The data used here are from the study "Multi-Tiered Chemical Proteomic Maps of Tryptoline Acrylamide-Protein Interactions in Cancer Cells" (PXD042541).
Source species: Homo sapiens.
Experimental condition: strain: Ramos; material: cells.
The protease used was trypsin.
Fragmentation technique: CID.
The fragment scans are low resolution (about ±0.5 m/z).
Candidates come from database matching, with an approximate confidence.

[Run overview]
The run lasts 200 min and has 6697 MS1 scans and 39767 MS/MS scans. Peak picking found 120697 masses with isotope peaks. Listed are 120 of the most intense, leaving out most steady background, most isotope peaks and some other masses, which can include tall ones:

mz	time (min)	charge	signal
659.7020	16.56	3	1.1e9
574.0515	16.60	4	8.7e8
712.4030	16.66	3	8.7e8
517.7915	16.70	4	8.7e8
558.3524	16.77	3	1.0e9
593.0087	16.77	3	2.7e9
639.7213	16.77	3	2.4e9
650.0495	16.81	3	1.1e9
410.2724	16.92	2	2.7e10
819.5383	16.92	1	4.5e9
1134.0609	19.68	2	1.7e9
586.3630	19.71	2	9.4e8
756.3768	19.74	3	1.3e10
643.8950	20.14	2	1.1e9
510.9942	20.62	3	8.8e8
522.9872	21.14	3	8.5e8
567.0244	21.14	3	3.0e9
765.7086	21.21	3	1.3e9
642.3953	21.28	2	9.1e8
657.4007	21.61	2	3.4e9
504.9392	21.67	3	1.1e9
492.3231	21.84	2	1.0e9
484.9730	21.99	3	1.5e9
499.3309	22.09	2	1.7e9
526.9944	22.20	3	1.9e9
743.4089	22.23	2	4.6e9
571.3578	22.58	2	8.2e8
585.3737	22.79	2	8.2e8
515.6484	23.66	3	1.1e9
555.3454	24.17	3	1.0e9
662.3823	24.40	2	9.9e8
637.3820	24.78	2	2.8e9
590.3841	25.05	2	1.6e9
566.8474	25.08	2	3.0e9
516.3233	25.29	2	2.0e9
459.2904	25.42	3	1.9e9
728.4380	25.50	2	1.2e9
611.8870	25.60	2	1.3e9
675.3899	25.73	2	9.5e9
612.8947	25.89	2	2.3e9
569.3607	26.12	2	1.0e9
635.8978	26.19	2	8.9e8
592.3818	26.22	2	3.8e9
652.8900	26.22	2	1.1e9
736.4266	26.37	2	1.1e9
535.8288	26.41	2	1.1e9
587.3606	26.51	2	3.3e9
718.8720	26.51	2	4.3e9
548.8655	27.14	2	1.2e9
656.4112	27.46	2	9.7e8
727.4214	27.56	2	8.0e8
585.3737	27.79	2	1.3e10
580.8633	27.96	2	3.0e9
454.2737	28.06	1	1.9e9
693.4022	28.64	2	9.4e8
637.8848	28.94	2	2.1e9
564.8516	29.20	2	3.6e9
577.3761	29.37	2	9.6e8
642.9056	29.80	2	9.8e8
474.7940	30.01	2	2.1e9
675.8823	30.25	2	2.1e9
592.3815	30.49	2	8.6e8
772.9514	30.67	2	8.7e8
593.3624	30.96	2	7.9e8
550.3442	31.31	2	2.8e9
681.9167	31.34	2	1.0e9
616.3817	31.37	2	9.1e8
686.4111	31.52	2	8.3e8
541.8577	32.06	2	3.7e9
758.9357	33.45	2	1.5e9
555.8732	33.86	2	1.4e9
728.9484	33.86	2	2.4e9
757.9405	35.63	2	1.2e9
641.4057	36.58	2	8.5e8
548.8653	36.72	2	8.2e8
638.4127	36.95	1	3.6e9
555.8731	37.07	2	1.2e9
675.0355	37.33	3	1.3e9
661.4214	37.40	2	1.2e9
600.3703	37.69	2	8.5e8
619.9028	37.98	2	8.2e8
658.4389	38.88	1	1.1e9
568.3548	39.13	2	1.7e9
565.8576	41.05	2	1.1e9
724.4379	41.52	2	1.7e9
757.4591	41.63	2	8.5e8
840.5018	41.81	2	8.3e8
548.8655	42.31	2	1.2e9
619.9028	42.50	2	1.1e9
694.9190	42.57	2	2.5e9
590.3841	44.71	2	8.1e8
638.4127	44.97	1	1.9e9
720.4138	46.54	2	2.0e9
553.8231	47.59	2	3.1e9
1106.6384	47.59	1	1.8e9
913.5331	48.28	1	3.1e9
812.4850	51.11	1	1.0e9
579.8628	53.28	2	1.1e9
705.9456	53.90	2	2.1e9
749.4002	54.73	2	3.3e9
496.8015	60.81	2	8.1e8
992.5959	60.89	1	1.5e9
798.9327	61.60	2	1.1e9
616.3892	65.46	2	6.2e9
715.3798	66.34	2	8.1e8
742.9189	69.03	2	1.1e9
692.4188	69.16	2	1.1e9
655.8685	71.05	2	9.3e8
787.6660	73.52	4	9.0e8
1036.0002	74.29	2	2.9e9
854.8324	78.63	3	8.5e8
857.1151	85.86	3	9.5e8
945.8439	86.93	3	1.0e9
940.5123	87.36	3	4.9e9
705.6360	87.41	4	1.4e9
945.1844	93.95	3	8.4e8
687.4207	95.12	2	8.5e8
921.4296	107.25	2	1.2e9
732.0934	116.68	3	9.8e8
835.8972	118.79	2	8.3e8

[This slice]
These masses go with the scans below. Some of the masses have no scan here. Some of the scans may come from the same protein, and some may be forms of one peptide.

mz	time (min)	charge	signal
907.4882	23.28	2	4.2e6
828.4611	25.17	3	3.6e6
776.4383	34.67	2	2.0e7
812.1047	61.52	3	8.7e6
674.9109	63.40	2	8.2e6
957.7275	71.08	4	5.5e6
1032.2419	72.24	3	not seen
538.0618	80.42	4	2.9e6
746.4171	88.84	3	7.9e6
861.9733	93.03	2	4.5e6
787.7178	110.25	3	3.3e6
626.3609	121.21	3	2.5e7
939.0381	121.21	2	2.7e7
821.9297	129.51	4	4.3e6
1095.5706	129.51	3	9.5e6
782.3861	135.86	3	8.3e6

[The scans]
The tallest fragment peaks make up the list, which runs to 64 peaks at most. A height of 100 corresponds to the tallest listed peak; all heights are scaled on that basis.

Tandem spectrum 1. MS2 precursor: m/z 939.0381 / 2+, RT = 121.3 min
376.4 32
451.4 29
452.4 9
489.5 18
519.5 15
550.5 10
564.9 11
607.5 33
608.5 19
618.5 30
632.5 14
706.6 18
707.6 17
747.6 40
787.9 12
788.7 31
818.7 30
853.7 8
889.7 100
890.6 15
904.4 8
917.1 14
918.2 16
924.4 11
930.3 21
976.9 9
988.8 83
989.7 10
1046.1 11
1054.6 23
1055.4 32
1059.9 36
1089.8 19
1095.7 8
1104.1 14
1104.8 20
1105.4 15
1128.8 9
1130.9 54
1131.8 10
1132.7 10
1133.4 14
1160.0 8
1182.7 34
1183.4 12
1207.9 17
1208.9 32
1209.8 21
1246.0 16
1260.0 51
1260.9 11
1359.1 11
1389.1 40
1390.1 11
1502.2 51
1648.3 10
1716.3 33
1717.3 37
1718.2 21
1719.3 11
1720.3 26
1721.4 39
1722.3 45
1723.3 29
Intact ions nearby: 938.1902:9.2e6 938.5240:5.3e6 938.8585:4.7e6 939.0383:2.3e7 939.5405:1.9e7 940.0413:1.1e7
Fragment ions: 519.5 y(5); 632.5 y(6) +L; 788.7 y(8) +GV; 1059.9 y(11) +AVT; 1130.9 y(12) +A; 1260.0 y(13) +E; 1389.1 y(14) +E; 1502.2 y(15) +L; 376.4 b(1) +(+304.21)-A; 489.5 b(2) +L; 618.5 b(3) +E; 747.6 b(4) +E; 818.7 b(5) +A; 1089.8 b(8) +AVT; 1246.0 b(10) +GV; 1359.1 b(11) +L; 1128.8 b(9)-H2O; 889.7 y(9) or b(6); 988.8 y(10) or b(7); 930.3 prec-H2O^2; 1131.8 y(12) iso1; 1260.9 y(13) iso1; 1390.1 y(14) iso1
Peptide: (+304.21)-ALEEAAVTGVLSLSGR
Est. probability: 99%
Alternative assignments: none close

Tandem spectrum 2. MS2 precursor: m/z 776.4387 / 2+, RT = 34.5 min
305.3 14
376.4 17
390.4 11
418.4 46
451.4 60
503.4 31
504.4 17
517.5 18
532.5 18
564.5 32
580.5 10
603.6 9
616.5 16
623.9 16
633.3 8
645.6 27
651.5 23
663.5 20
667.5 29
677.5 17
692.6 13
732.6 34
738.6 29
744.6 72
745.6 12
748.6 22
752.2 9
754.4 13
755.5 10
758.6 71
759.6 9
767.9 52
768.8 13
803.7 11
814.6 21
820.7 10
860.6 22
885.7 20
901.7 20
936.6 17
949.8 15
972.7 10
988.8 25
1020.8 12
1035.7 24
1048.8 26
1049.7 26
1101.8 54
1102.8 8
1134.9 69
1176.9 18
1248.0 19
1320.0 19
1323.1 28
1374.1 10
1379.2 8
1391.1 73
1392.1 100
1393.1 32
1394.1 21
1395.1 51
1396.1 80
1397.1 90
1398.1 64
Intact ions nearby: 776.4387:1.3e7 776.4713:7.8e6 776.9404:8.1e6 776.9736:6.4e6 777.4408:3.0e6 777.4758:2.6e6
Fragment ions: 451.4 y(1) +K(+304.21); 580.5 y(2) +E; 667.5 y(3) +S; 738.6 y(4) +A; 901.7 y(5) +Y; 1048.8 y(6) +F; 376.4 b(1) +(+304.21)-A; 651.5 b(3) +QF; 814.6 b(4) +Y; 885.7 b(5) +A; 972.7 b(6) +S; 1101.8 b(7) +E; 767.9 prec-H2O^2; 1102.8 b(7) iso1
Peptide: (+304.21)-AQFYASEK(+304.21)
Est. probability: 99%
Alternative assignments: none close

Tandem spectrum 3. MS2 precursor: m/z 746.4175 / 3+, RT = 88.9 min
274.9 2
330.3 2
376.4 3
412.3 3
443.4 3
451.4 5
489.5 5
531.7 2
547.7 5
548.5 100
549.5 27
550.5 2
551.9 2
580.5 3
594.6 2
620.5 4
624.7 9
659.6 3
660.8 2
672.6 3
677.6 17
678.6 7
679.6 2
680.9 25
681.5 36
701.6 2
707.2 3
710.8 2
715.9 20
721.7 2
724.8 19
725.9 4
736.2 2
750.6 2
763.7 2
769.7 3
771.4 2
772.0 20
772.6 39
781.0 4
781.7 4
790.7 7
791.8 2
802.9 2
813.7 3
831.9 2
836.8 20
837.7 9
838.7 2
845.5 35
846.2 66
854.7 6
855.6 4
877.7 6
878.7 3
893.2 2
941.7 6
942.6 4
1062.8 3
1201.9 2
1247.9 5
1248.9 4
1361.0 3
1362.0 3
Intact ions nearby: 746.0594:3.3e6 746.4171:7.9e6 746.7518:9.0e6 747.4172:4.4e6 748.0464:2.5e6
Fragment ions: 451.4 y(1) +K(+304.21); 548.5 y(2) +P; 677.6 y(3) +E; 790.7 y(4) +L; 877.7 y(5) +S; 701.6 y(10)^2; 376.4 b(1) +(+304.21)-A; 489.5 b(2) +L; 620.5 b(3) +M; 1062.8 b(7); 1247.9 b(9) +GQ; 624.7 b(9)^2; 680.9 b(10)^2 +L; 724.8 b(11)^2 +S; 781.0 b(12)^2 +L; 845.5 b(13)^2 +E; 659.6 y(3)-H2O; 772.0 b(12)-H2O^2; 836.8 b(13)-H2O^2 or b(5); 549.5 y(2) iso1; 660.8 y(3)-H2O iso1; 678.6 y(3) iso1; 791.8 y(4) iso1; 878.7 y(5) iso1; 1248.9 b(9) iso1
Peptide: (+304.21)-ALMESPEGQLSLEPK(+304.21)
Est. probability: 99%
Alternative assignments: none close

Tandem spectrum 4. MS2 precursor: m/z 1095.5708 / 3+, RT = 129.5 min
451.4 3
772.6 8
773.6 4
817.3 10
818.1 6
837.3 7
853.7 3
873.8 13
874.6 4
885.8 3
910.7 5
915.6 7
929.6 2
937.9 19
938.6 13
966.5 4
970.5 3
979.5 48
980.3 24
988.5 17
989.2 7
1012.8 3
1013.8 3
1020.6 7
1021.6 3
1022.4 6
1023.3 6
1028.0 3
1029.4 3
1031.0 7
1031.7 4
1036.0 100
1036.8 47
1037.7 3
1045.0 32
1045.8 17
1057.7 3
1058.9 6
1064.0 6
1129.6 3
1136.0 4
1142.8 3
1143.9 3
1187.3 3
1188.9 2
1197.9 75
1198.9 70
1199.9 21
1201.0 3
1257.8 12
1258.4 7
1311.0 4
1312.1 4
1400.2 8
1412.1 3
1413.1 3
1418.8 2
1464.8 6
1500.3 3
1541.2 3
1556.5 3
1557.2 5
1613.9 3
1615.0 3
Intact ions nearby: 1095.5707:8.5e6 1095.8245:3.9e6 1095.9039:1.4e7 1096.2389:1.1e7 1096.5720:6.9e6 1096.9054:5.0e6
Fragment ions: 772.6 y(7); 1197.9 y(11); 1142.8 b(7); 817.3 b(11)^2; 873.8 b(12)^2 +I; 937.9 b(13)^2 +Q; 773.6 y(7) iso1; 1143.9 b(7) iso1; 1198.9 y(11) iso1
Peptide: (+304.21)-HLMELDVSC(+57.02)NEIQTIPSQIGNLEALR
Est. probability: 90%
Alternative assignments: none close

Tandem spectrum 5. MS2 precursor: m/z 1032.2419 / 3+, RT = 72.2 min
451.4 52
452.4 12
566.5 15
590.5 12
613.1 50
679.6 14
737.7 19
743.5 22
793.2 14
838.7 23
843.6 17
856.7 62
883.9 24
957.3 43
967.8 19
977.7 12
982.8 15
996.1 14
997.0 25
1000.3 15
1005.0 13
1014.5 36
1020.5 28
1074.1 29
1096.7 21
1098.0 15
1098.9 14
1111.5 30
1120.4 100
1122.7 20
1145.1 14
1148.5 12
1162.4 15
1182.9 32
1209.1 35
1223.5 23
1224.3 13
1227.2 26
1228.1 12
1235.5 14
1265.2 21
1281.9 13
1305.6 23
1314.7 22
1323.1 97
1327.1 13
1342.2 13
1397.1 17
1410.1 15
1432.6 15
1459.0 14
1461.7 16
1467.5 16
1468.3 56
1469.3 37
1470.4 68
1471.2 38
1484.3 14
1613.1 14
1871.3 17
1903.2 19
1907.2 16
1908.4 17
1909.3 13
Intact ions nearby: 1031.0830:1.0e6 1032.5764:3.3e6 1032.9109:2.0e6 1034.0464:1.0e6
Fragment ions: 451.4 y(1) +K(+304.21); 566.5 y(2) +D; 679.6 y(3) +L; 613.1 y(5)^2 +LK(+304.21); 1397.1 y(7) +GD; 793.2 y(9)^2 +TS; 843.6 y(10)^2 +T; 957.3 y(12)^2 +VQ; 1014.5 y(13)^2 +D; 1120.4 y(15)^2 +PN; 1227.2 y(17)^2 +TL; 1314.7 y(19)^2 +SS; 743.5 b(4); 856.7 b(5) +L; 1182.9 b(8) +PND; 1281.9 b(9) +V; 1209.1 b(17)^2; 1265.2 b(18)^2 +L; 1323.1 b(19)^2 +D; 452.4 y(1) iso1
Peptide: (+304.21)-YSSTLPNDVQTTSGDLK(+304.21)LDK(+304.21)
Est. probability: 99%
Alternative assignments: none close

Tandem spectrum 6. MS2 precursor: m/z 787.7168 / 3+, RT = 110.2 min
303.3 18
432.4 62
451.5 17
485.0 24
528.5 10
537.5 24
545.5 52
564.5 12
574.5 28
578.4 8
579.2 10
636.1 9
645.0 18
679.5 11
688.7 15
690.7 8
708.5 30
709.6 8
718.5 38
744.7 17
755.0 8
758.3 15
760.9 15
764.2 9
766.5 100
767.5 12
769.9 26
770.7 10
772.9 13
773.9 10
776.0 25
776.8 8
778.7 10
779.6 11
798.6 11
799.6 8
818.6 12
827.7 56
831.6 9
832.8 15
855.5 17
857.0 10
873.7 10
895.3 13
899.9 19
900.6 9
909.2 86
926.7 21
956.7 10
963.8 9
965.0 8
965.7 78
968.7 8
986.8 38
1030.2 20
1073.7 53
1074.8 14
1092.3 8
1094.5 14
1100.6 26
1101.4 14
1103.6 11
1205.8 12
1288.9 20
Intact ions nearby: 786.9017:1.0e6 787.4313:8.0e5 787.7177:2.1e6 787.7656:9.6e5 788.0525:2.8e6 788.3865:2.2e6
Fragment ions: 303.3 y(2) +QR; 432.4 y(3) +E; 545.5 y(4) +I; 708.5 y(5) +Y; 779.6 y(6) +A; 926.7 y(7) +M(+15.99); 688.7 y(11)^2; 574.5 b(3) +(+304.21)-GPD; 873.7 b(6) +PDS; 986.8 b(7) +L; 718.5 b(11)^2; 827.7 b(13)^2 +M(+15.99)A; 909.2 b(14)^2 +Y; 965.7 b(15)^2 +I; 1030.2 b(16)^2 +E; 1094.5 b(17)^2 +Q; 818.6 b(13)-H2O^2; 956.7 b(15)-H2O^2; 537.5 y(8)^2 or b(8)^2; 636.1 b(10)-H2O^2 or y(10)-H2O^2; 645.0 y(10)^2 or b(10)^2; 1073.7 y(8) or b(8); 1288.9 b(10) or y(10); 709.6 y(5) iso1
Peptide: (+304.21)-GPDPDSLSSQFM(+15.99)AYIEQR
Est. probability: 99%
Alternative assignments: none close

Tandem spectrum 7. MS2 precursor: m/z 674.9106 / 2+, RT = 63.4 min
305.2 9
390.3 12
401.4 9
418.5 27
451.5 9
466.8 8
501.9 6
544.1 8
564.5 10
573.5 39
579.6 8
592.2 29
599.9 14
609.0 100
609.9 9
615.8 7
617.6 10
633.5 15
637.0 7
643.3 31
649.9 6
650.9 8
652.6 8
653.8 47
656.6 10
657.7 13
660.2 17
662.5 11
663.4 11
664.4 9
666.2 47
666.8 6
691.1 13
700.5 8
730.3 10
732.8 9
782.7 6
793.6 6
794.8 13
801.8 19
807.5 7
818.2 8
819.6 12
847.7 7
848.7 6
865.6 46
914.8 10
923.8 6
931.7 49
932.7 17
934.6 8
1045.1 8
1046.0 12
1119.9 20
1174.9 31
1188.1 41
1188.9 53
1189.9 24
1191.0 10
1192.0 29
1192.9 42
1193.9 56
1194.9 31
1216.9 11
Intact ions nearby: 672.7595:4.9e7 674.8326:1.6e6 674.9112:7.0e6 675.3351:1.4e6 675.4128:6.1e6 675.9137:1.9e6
Fragment ions: 617.6 y(5); 931.7 y(8) +SQV; 418.5 b(1) +(+304.21)-L; 633.5 b(3) +SQ; 819.6 b(5) +VS; 932.7 b(6) +L; 1174.9 b(8) +LE; 914.8 b(6)-H2O; 390.3 a(1); 666.2 prec-H2O^2
Peptide: (+304.21)-LSQVSLLER
Est. probability: 99%
Alternative assignments: none close

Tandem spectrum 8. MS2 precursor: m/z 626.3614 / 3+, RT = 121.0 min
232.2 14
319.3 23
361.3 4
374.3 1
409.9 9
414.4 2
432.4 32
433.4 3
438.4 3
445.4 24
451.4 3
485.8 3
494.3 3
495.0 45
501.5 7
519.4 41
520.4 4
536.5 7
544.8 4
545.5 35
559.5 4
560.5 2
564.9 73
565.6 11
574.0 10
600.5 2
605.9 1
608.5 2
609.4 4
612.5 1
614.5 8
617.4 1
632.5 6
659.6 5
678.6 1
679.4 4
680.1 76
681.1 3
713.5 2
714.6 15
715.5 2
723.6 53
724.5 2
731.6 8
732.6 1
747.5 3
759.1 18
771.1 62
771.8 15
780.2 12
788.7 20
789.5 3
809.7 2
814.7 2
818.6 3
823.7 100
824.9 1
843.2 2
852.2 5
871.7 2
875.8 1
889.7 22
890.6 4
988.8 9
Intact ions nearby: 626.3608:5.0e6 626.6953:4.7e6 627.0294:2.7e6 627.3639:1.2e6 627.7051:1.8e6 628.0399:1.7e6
The same neutral mass as scan 1, in a different charge state and at about the same time. The peaks in common include that scan's b(4), b(5), y(5), y(6) and y(8).
Fragment ions: 232.2 y(2) +GR; 319.3 y(3) +S; 432.4 y(4) +L; 519.4 y(5) +S; 632.5 y(6) +L; 731.6 y(7) +V; 788.7 y(8) +G; 445.4 y(9)^2 +T; 495.0 y(10)^2 +V; 747.5 b(4); 818.6 b(5) +A; 409.9 b(5)^2; 545.5 b(8)^2 +AVT; 574.0 b(9)^2 +G; 680.1 b(11)^2 +VL; 723.6 b(12)^2 +S; 780.2 b(13)^2 +L; 823.7 b(14)^2 +S; 852.2 b(15)^2 +G; 414.4 y(4)-H2O; 501.5 y(5)-H2O; 536.5 b(8)-H2O^2; 564.9 b(9)-H2O^2; 771.1 b(13)-H2O^2; 814.7 b(14)-H2O^2; 843.2 b(15)-H2O^2; 714.6 y(7)-NH3 or b(12)-H2O^2; 889.7 y(9) or b(6); 988.8 y(10) or b(7); 433.4 y(4) iso1; 520.4 y(5) iso1; 732.6 y(7) iso1; 789.5 y(8) iso1
Peptide: (+304.21)-ALEEAAVTGVLSLSGR
Est. probability: 99%
Alternative assignments: none close

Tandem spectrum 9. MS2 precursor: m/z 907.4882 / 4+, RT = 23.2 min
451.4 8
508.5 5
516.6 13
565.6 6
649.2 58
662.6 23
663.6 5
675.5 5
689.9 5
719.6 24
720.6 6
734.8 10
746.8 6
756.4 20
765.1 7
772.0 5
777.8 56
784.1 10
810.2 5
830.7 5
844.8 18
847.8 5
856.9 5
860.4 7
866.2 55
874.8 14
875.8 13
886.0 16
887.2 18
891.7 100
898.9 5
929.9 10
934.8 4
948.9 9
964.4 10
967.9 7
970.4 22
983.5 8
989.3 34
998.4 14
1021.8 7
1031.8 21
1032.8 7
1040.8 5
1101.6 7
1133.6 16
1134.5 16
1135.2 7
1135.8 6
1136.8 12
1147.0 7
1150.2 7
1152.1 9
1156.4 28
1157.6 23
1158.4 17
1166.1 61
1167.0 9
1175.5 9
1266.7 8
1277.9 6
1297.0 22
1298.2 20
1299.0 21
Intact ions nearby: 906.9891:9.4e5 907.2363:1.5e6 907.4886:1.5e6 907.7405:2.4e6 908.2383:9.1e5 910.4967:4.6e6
Fragment ions: 451.4 y(1) +K(+304.21); 508.5 y(2) +G; 565.6 y(3) +G; 662.6 y(4) +P; 719.6 y(5) +G; 847.8 y(6) +Q; 934.8 y(7) +S; 1031.8 y(8) +P; 516.6 y(8)^2; 1297.0 y(11) +PPA; 649.2 y(11)^2; 929.9 y(13)^2 +K(+304.21)E; 998.4 y(14)^2 +H; 1147.0 y(17)^2 +PEA; 1175.5 y(18)^2 +G; 784.1 y(18)^3; 675.5 b(3) +(+304.21)-LQE; 874.8 b(5) +AQ; 1021.8 b(6) +M(+15.99); 1277.9 b(8) +QQ; 734.8 b(14)^3; 1166.1 b(15)^2 +E; 777.8 b(15)^3; 866.2 b(18)^3 +PPA; 830.7 y(6)-NH3; 989.3 b(22)^3 or y(14)-H2O^2; 663.6 y(4) iso1; 720.6 y(5) iso1; 1032.8 y(8) iso1; 1298.2 y(11) iso1
Peptide: (+304.21)-LQEAQM(+15.99)QQGPEAHK(+304.21)EPPAPSQGPGGK(+304.21) as its M+1 isotope
Est. probability: 85%
Alternative assignments: (+304.21)-LQEAQMQQGPEAH(+15.99)K(+304.21)EPPAPSQGPGGK(+304.21) as its M+1 isotope [5%]; (+304.21)-LQEAQMQQGP(+15.99)EAHK(+304.21)EPPAPSQGPGGK(+304.21) as its M+1 isotope [5%]
These differ only in where the modification sits.

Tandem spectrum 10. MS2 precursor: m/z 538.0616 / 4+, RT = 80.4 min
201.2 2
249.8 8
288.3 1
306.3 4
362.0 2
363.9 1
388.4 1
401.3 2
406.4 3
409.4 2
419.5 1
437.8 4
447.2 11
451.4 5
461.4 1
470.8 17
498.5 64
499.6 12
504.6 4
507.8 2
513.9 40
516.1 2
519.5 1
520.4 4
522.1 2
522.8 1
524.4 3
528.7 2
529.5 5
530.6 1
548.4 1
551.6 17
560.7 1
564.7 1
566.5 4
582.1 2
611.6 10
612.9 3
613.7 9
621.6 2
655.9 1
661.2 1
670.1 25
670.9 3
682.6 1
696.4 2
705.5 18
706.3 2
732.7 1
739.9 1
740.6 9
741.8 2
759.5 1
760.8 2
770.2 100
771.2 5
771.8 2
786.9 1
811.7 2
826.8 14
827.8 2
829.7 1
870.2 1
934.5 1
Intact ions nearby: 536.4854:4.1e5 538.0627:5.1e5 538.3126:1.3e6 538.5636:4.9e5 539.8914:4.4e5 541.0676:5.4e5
Fragment ions: 401.3 y(3) +LIR; 498.5 y(4) +P; 249.8 y(4)^2; 611.6 y(5) +L; 306.3 y(5)^2; 740.6 y(6) +E; 811.7 y(7) +A; 406.4 y(7)^2; 613.7 b(10)^2; 670.1 b(11)^2 +L; 447.2 b(11)^3; 705.5 b(12)^2 +A; 470.8 b(12)^3; 770.2 b(13)^2 +E; 513.9 b(13)^3; 826.8 b(14)^2 +L; 551.6 b(14)^3; 499.6 y(4) iso1; 741.8 y(6) iso1
Peptide: RNHLVHLPEELAELPLIR
Est. probability: 99%
Alternative assignments: none close

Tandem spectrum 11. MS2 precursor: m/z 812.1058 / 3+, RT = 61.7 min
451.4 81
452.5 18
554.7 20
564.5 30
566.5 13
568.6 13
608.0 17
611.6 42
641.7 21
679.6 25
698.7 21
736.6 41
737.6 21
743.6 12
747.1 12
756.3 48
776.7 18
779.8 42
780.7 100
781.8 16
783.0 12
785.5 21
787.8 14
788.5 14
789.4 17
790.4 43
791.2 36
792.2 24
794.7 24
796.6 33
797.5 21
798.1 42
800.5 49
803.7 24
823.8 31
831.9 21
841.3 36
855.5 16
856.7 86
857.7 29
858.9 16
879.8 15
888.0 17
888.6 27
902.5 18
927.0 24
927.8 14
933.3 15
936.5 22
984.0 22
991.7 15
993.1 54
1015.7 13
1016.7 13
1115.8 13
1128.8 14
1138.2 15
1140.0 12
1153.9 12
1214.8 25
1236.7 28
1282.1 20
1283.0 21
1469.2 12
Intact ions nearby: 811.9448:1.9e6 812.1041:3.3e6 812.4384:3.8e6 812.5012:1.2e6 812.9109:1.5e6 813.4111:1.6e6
Relative to scan 5, the neutral mass is about 660.41 Da lighter. Recurring here: that scan's b(4), b(5) and y(1). Moved by the same mass, divided by the ion's charge: scan 5's y(7) to 736.6 (y(4) here), y(15)^2 to 790.4 (y(12)^2 here).
Fragment ions: 451.4 y(1) +K(+304.21); 564.5 y(2) +L; 679.6 y(3) +D; 736.6 y(4) +G; 823.8 y(5) +S; 790.4 y(12)^2; 743.6 b(4); 856.7 b(5) +L; 641.7 b(9)^2; 756.3 b(11)^2 +QT; 568.6 y(8)-H2O^2; 747.1 b(11)-H2O^2; 841.3 b(13)-H2O^2; 452.5 y(1) iso1; 737.6 y(4) iso1; 857.7 b(5) iso1
Peptide: (+304.21)-YSSTLPNDVQTTSGDLK(+304.21)
Est. probability: 99%
Alternative assignments: none close

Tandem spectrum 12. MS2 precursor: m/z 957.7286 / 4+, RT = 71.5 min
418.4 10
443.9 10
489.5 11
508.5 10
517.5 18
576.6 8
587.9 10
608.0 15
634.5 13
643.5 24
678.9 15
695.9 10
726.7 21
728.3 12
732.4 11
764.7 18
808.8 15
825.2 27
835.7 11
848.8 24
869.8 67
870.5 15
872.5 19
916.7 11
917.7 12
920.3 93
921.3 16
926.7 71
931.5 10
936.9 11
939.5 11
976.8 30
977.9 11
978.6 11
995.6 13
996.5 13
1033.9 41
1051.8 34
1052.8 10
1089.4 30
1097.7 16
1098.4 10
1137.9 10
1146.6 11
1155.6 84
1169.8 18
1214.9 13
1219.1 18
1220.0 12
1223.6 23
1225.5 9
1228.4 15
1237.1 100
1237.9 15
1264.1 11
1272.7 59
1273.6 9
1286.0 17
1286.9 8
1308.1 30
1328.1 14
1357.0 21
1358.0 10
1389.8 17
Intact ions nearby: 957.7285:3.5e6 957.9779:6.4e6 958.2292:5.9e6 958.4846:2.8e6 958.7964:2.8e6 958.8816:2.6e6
Fragment ions: no ion series assigned
Peptide: unassigned

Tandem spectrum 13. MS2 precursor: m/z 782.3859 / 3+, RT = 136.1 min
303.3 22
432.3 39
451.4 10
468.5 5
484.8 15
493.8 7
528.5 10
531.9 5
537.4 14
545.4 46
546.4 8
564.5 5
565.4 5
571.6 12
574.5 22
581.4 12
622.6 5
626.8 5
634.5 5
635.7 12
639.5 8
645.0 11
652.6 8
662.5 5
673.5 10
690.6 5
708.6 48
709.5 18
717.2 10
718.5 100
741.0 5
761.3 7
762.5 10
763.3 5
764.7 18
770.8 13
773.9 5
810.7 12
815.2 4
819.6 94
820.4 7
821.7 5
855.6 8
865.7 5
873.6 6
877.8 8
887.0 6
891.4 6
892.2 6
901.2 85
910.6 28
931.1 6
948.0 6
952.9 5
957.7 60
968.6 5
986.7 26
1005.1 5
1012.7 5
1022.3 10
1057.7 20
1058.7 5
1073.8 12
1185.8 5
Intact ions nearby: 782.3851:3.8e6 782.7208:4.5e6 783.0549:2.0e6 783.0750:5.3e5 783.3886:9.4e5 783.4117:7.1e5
Compared with scan 6, this peptide measures about 15.99 Da lighter. Shared peaks include that scan's b(3), b(6), b(7), b(11)^2, y(2), y(3), y(4) and y(5). Moved by the same mass, divided by the ion's charge: scan 6's b(13)^2 to 819.6, b(14)^2 to 901.2, b(15)^2 to 957.7, b(16)^2 to 1022.3, y(7) to 910.6.
Fragment ions: 303.3 y(2) +QR; 432.3 y(3) +E; 545.4 y(4) +I; 708.6 y(5) +Y; 910.6 y(7) +MA; 1057.7 y(8) +F; 1185.8 y(9) +Q; 574.5 b(3) +(+304.21)-GPD; 873.6 b(6) +PDS; 986.7 b(7) +L; 1073.8 b(8) +S; 537.4 b(8)^2; 645.0 b(10)^2 +SQ; 718.5 b(11)^2 +F; 819.6 b(13)^2 +MA; 901.2 b(14)^2 +Y; 957.7 b(15)^2 +I; 1022.3 b(16)^2 +E; 762.5 y(6)-NH3; 855.6 b(6)-H2O; 968.6 b(7)-H2O; 810.7 b(13)-H2O^2; 709.5 y(5) iso1; 763.3 y(6)-NH3 iso1; 1058.7 y(8) iso1
Peptide: (+304.21)-GPDPDSLSSQFMAYIEQR
Est. probability: 99%
Alternative assignments: none close

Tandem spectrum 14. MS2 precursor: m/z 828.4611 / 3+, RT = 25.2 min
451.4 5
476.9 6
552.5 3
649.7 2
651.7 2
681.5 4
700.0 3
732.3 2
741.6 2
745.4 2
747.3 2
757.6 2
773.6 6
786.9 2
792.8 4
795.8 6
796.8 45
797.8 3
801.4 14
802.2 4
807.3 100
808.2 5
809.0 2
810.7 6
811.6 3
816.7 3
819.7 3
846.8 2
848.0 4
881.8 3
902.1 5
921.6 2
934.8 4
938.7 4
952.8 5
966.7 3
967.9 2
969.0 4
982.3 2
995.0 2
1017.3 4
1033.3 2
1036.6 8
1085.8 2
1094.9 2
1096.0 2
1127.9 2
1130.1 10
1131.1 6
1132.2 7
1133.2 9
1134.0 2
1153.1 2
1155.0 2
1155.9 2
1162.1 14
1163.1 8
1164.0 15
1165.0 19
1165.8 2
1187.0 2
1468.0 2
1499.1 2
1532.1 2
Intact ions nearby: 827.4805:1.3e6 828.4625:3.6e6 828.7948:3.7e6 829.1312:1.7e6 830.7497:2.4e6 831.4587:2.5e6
Fragment ions: 451.4 y(1) +K(+304.21); 552.5 y(2) +T; 681.5 y(3) +E; 810.7 y(4) +E; 938.7 y(5) +Q; 1085.8 y(6) +F; 952.8 b(3) +(+304.21)-NTK(+304.21); 700.0 b(7)^2; 773.6 b(8)^2 +F; 902.1 b(10)^2 +QE; 966.7 b(11)^2 +E; 1017.3 b(12)^2 +T; 934.8 b(3)-H2O; 811.6 y(4) iso1
Peptide: (+304.21)-NTK(+304.21)PM(+15.99)TTFQEETK(+304.21)
Est. probability: 90%
Alternative assignments: none close

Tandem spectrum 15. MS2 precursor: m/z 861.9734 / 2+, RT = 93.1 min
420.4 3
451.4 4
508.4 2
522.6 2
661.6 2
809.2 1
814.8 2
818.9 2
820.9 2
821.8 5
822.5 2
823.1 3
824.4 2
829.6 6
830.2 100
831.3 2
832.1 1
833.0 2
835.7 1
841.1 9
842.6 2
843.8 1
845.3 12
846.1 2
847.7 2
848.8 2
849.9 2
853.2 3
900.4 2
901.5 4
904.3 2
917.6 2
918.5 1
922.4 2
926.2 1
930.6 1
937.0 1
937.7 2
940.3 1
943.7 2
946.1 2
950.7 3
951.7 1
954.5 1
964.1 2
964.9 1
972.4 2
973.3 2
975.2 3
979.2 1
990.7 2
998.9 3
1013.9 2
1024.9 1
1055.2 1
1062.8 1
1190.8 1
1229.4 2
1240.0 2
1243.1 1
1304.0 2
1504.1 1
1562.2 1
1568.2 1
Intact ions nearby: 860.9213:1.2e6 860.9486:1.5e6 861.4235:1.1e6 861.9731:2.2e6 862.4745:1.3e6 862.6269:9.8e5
Fragment ions: 420.4 b(1) +(+304.21)-D
Peptide: (+304.21)-DLLM(+15.99)NLGQEITR
Est. probability: 55%
Alternative assignments: none close

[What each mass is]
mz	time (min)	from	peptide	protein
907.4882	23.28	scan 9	(+304.21)-LQEAQM(+15.99)QQGPEAHK(+304.21)EPPAPSQGPGGK(+304.21) as its M+1 isotope (site uncertain)	GLE1
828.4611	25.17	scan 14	(+304.21)-NTK(+304.21)PM(+15.99)TTFQEETK(+304.21)	MTNAP1
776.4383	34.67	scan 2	(+304.21)-AQFYASEK(+304.21)	MTNAP1
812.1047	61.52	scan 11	(+304.21)-YSSTLPNDVQTTSGDLK(+304.21)	MTNAP1
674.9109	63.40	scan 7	(+304.21)-LSQVSLLER	MTNAP1
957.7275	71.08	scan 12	unknown	-
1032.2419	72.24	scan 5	(+304.21)-YSSTLPNDVQTTSGDLK(+304.21)LDK(+304.21)	MTNAP1
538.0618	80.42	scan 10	RNHLVHLPEELAELPLIR	LRCH3
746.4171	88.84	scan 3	(+304.21)-ALMESPEGQLSLEPK(+304.21)	MTNAP1
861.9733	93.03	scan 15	(+304.21)-DLLM(+15.99)NLGQEITR (uncertain)	GLE1, if the peptide is right
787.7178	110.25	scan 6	(+304.21)-GPDPDSLSSQFM(+15.99)AYIEQR	LRCH3
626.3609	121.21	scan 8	(+304.21)-ALEEAAVTGVLSLSGR	LRCH3
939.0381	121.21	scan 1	(+304.21)-ALEEAAVTGVLSLSGR	LRCH3
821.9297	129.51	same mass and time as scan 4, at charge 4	(+304.21)-HLMELDVSC(+57.02)NEIQTIPSQIGNLEALR	LRCH3
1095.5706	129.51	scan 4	(+304.21)-HLMELDVSC(+57.02)NEIQTIPSQIGNLEALR	LRCH3
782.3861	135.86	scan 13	(+304.21)-GPDPDSLSSQFMAYIEQR	LRCH3

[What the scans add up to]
- Scans 1, 4, 6, 8, 10 and 13: 4 peptides of DISP complex protein LRCH3 (LRCH3, Q96II8). These scans cover residues 52-67, 174-199, 205-222 and 395-412 of its 777 residues.
- Scans 2, 3, 5, 7, 11 and 14: 6 peptides of Mitochondrial nucleoid-associated protein 1 (MTNAP1, Q9BSJ5). These scans cover residues 125-145, 189-208, 402-416 and 502-510 of its 609 residues.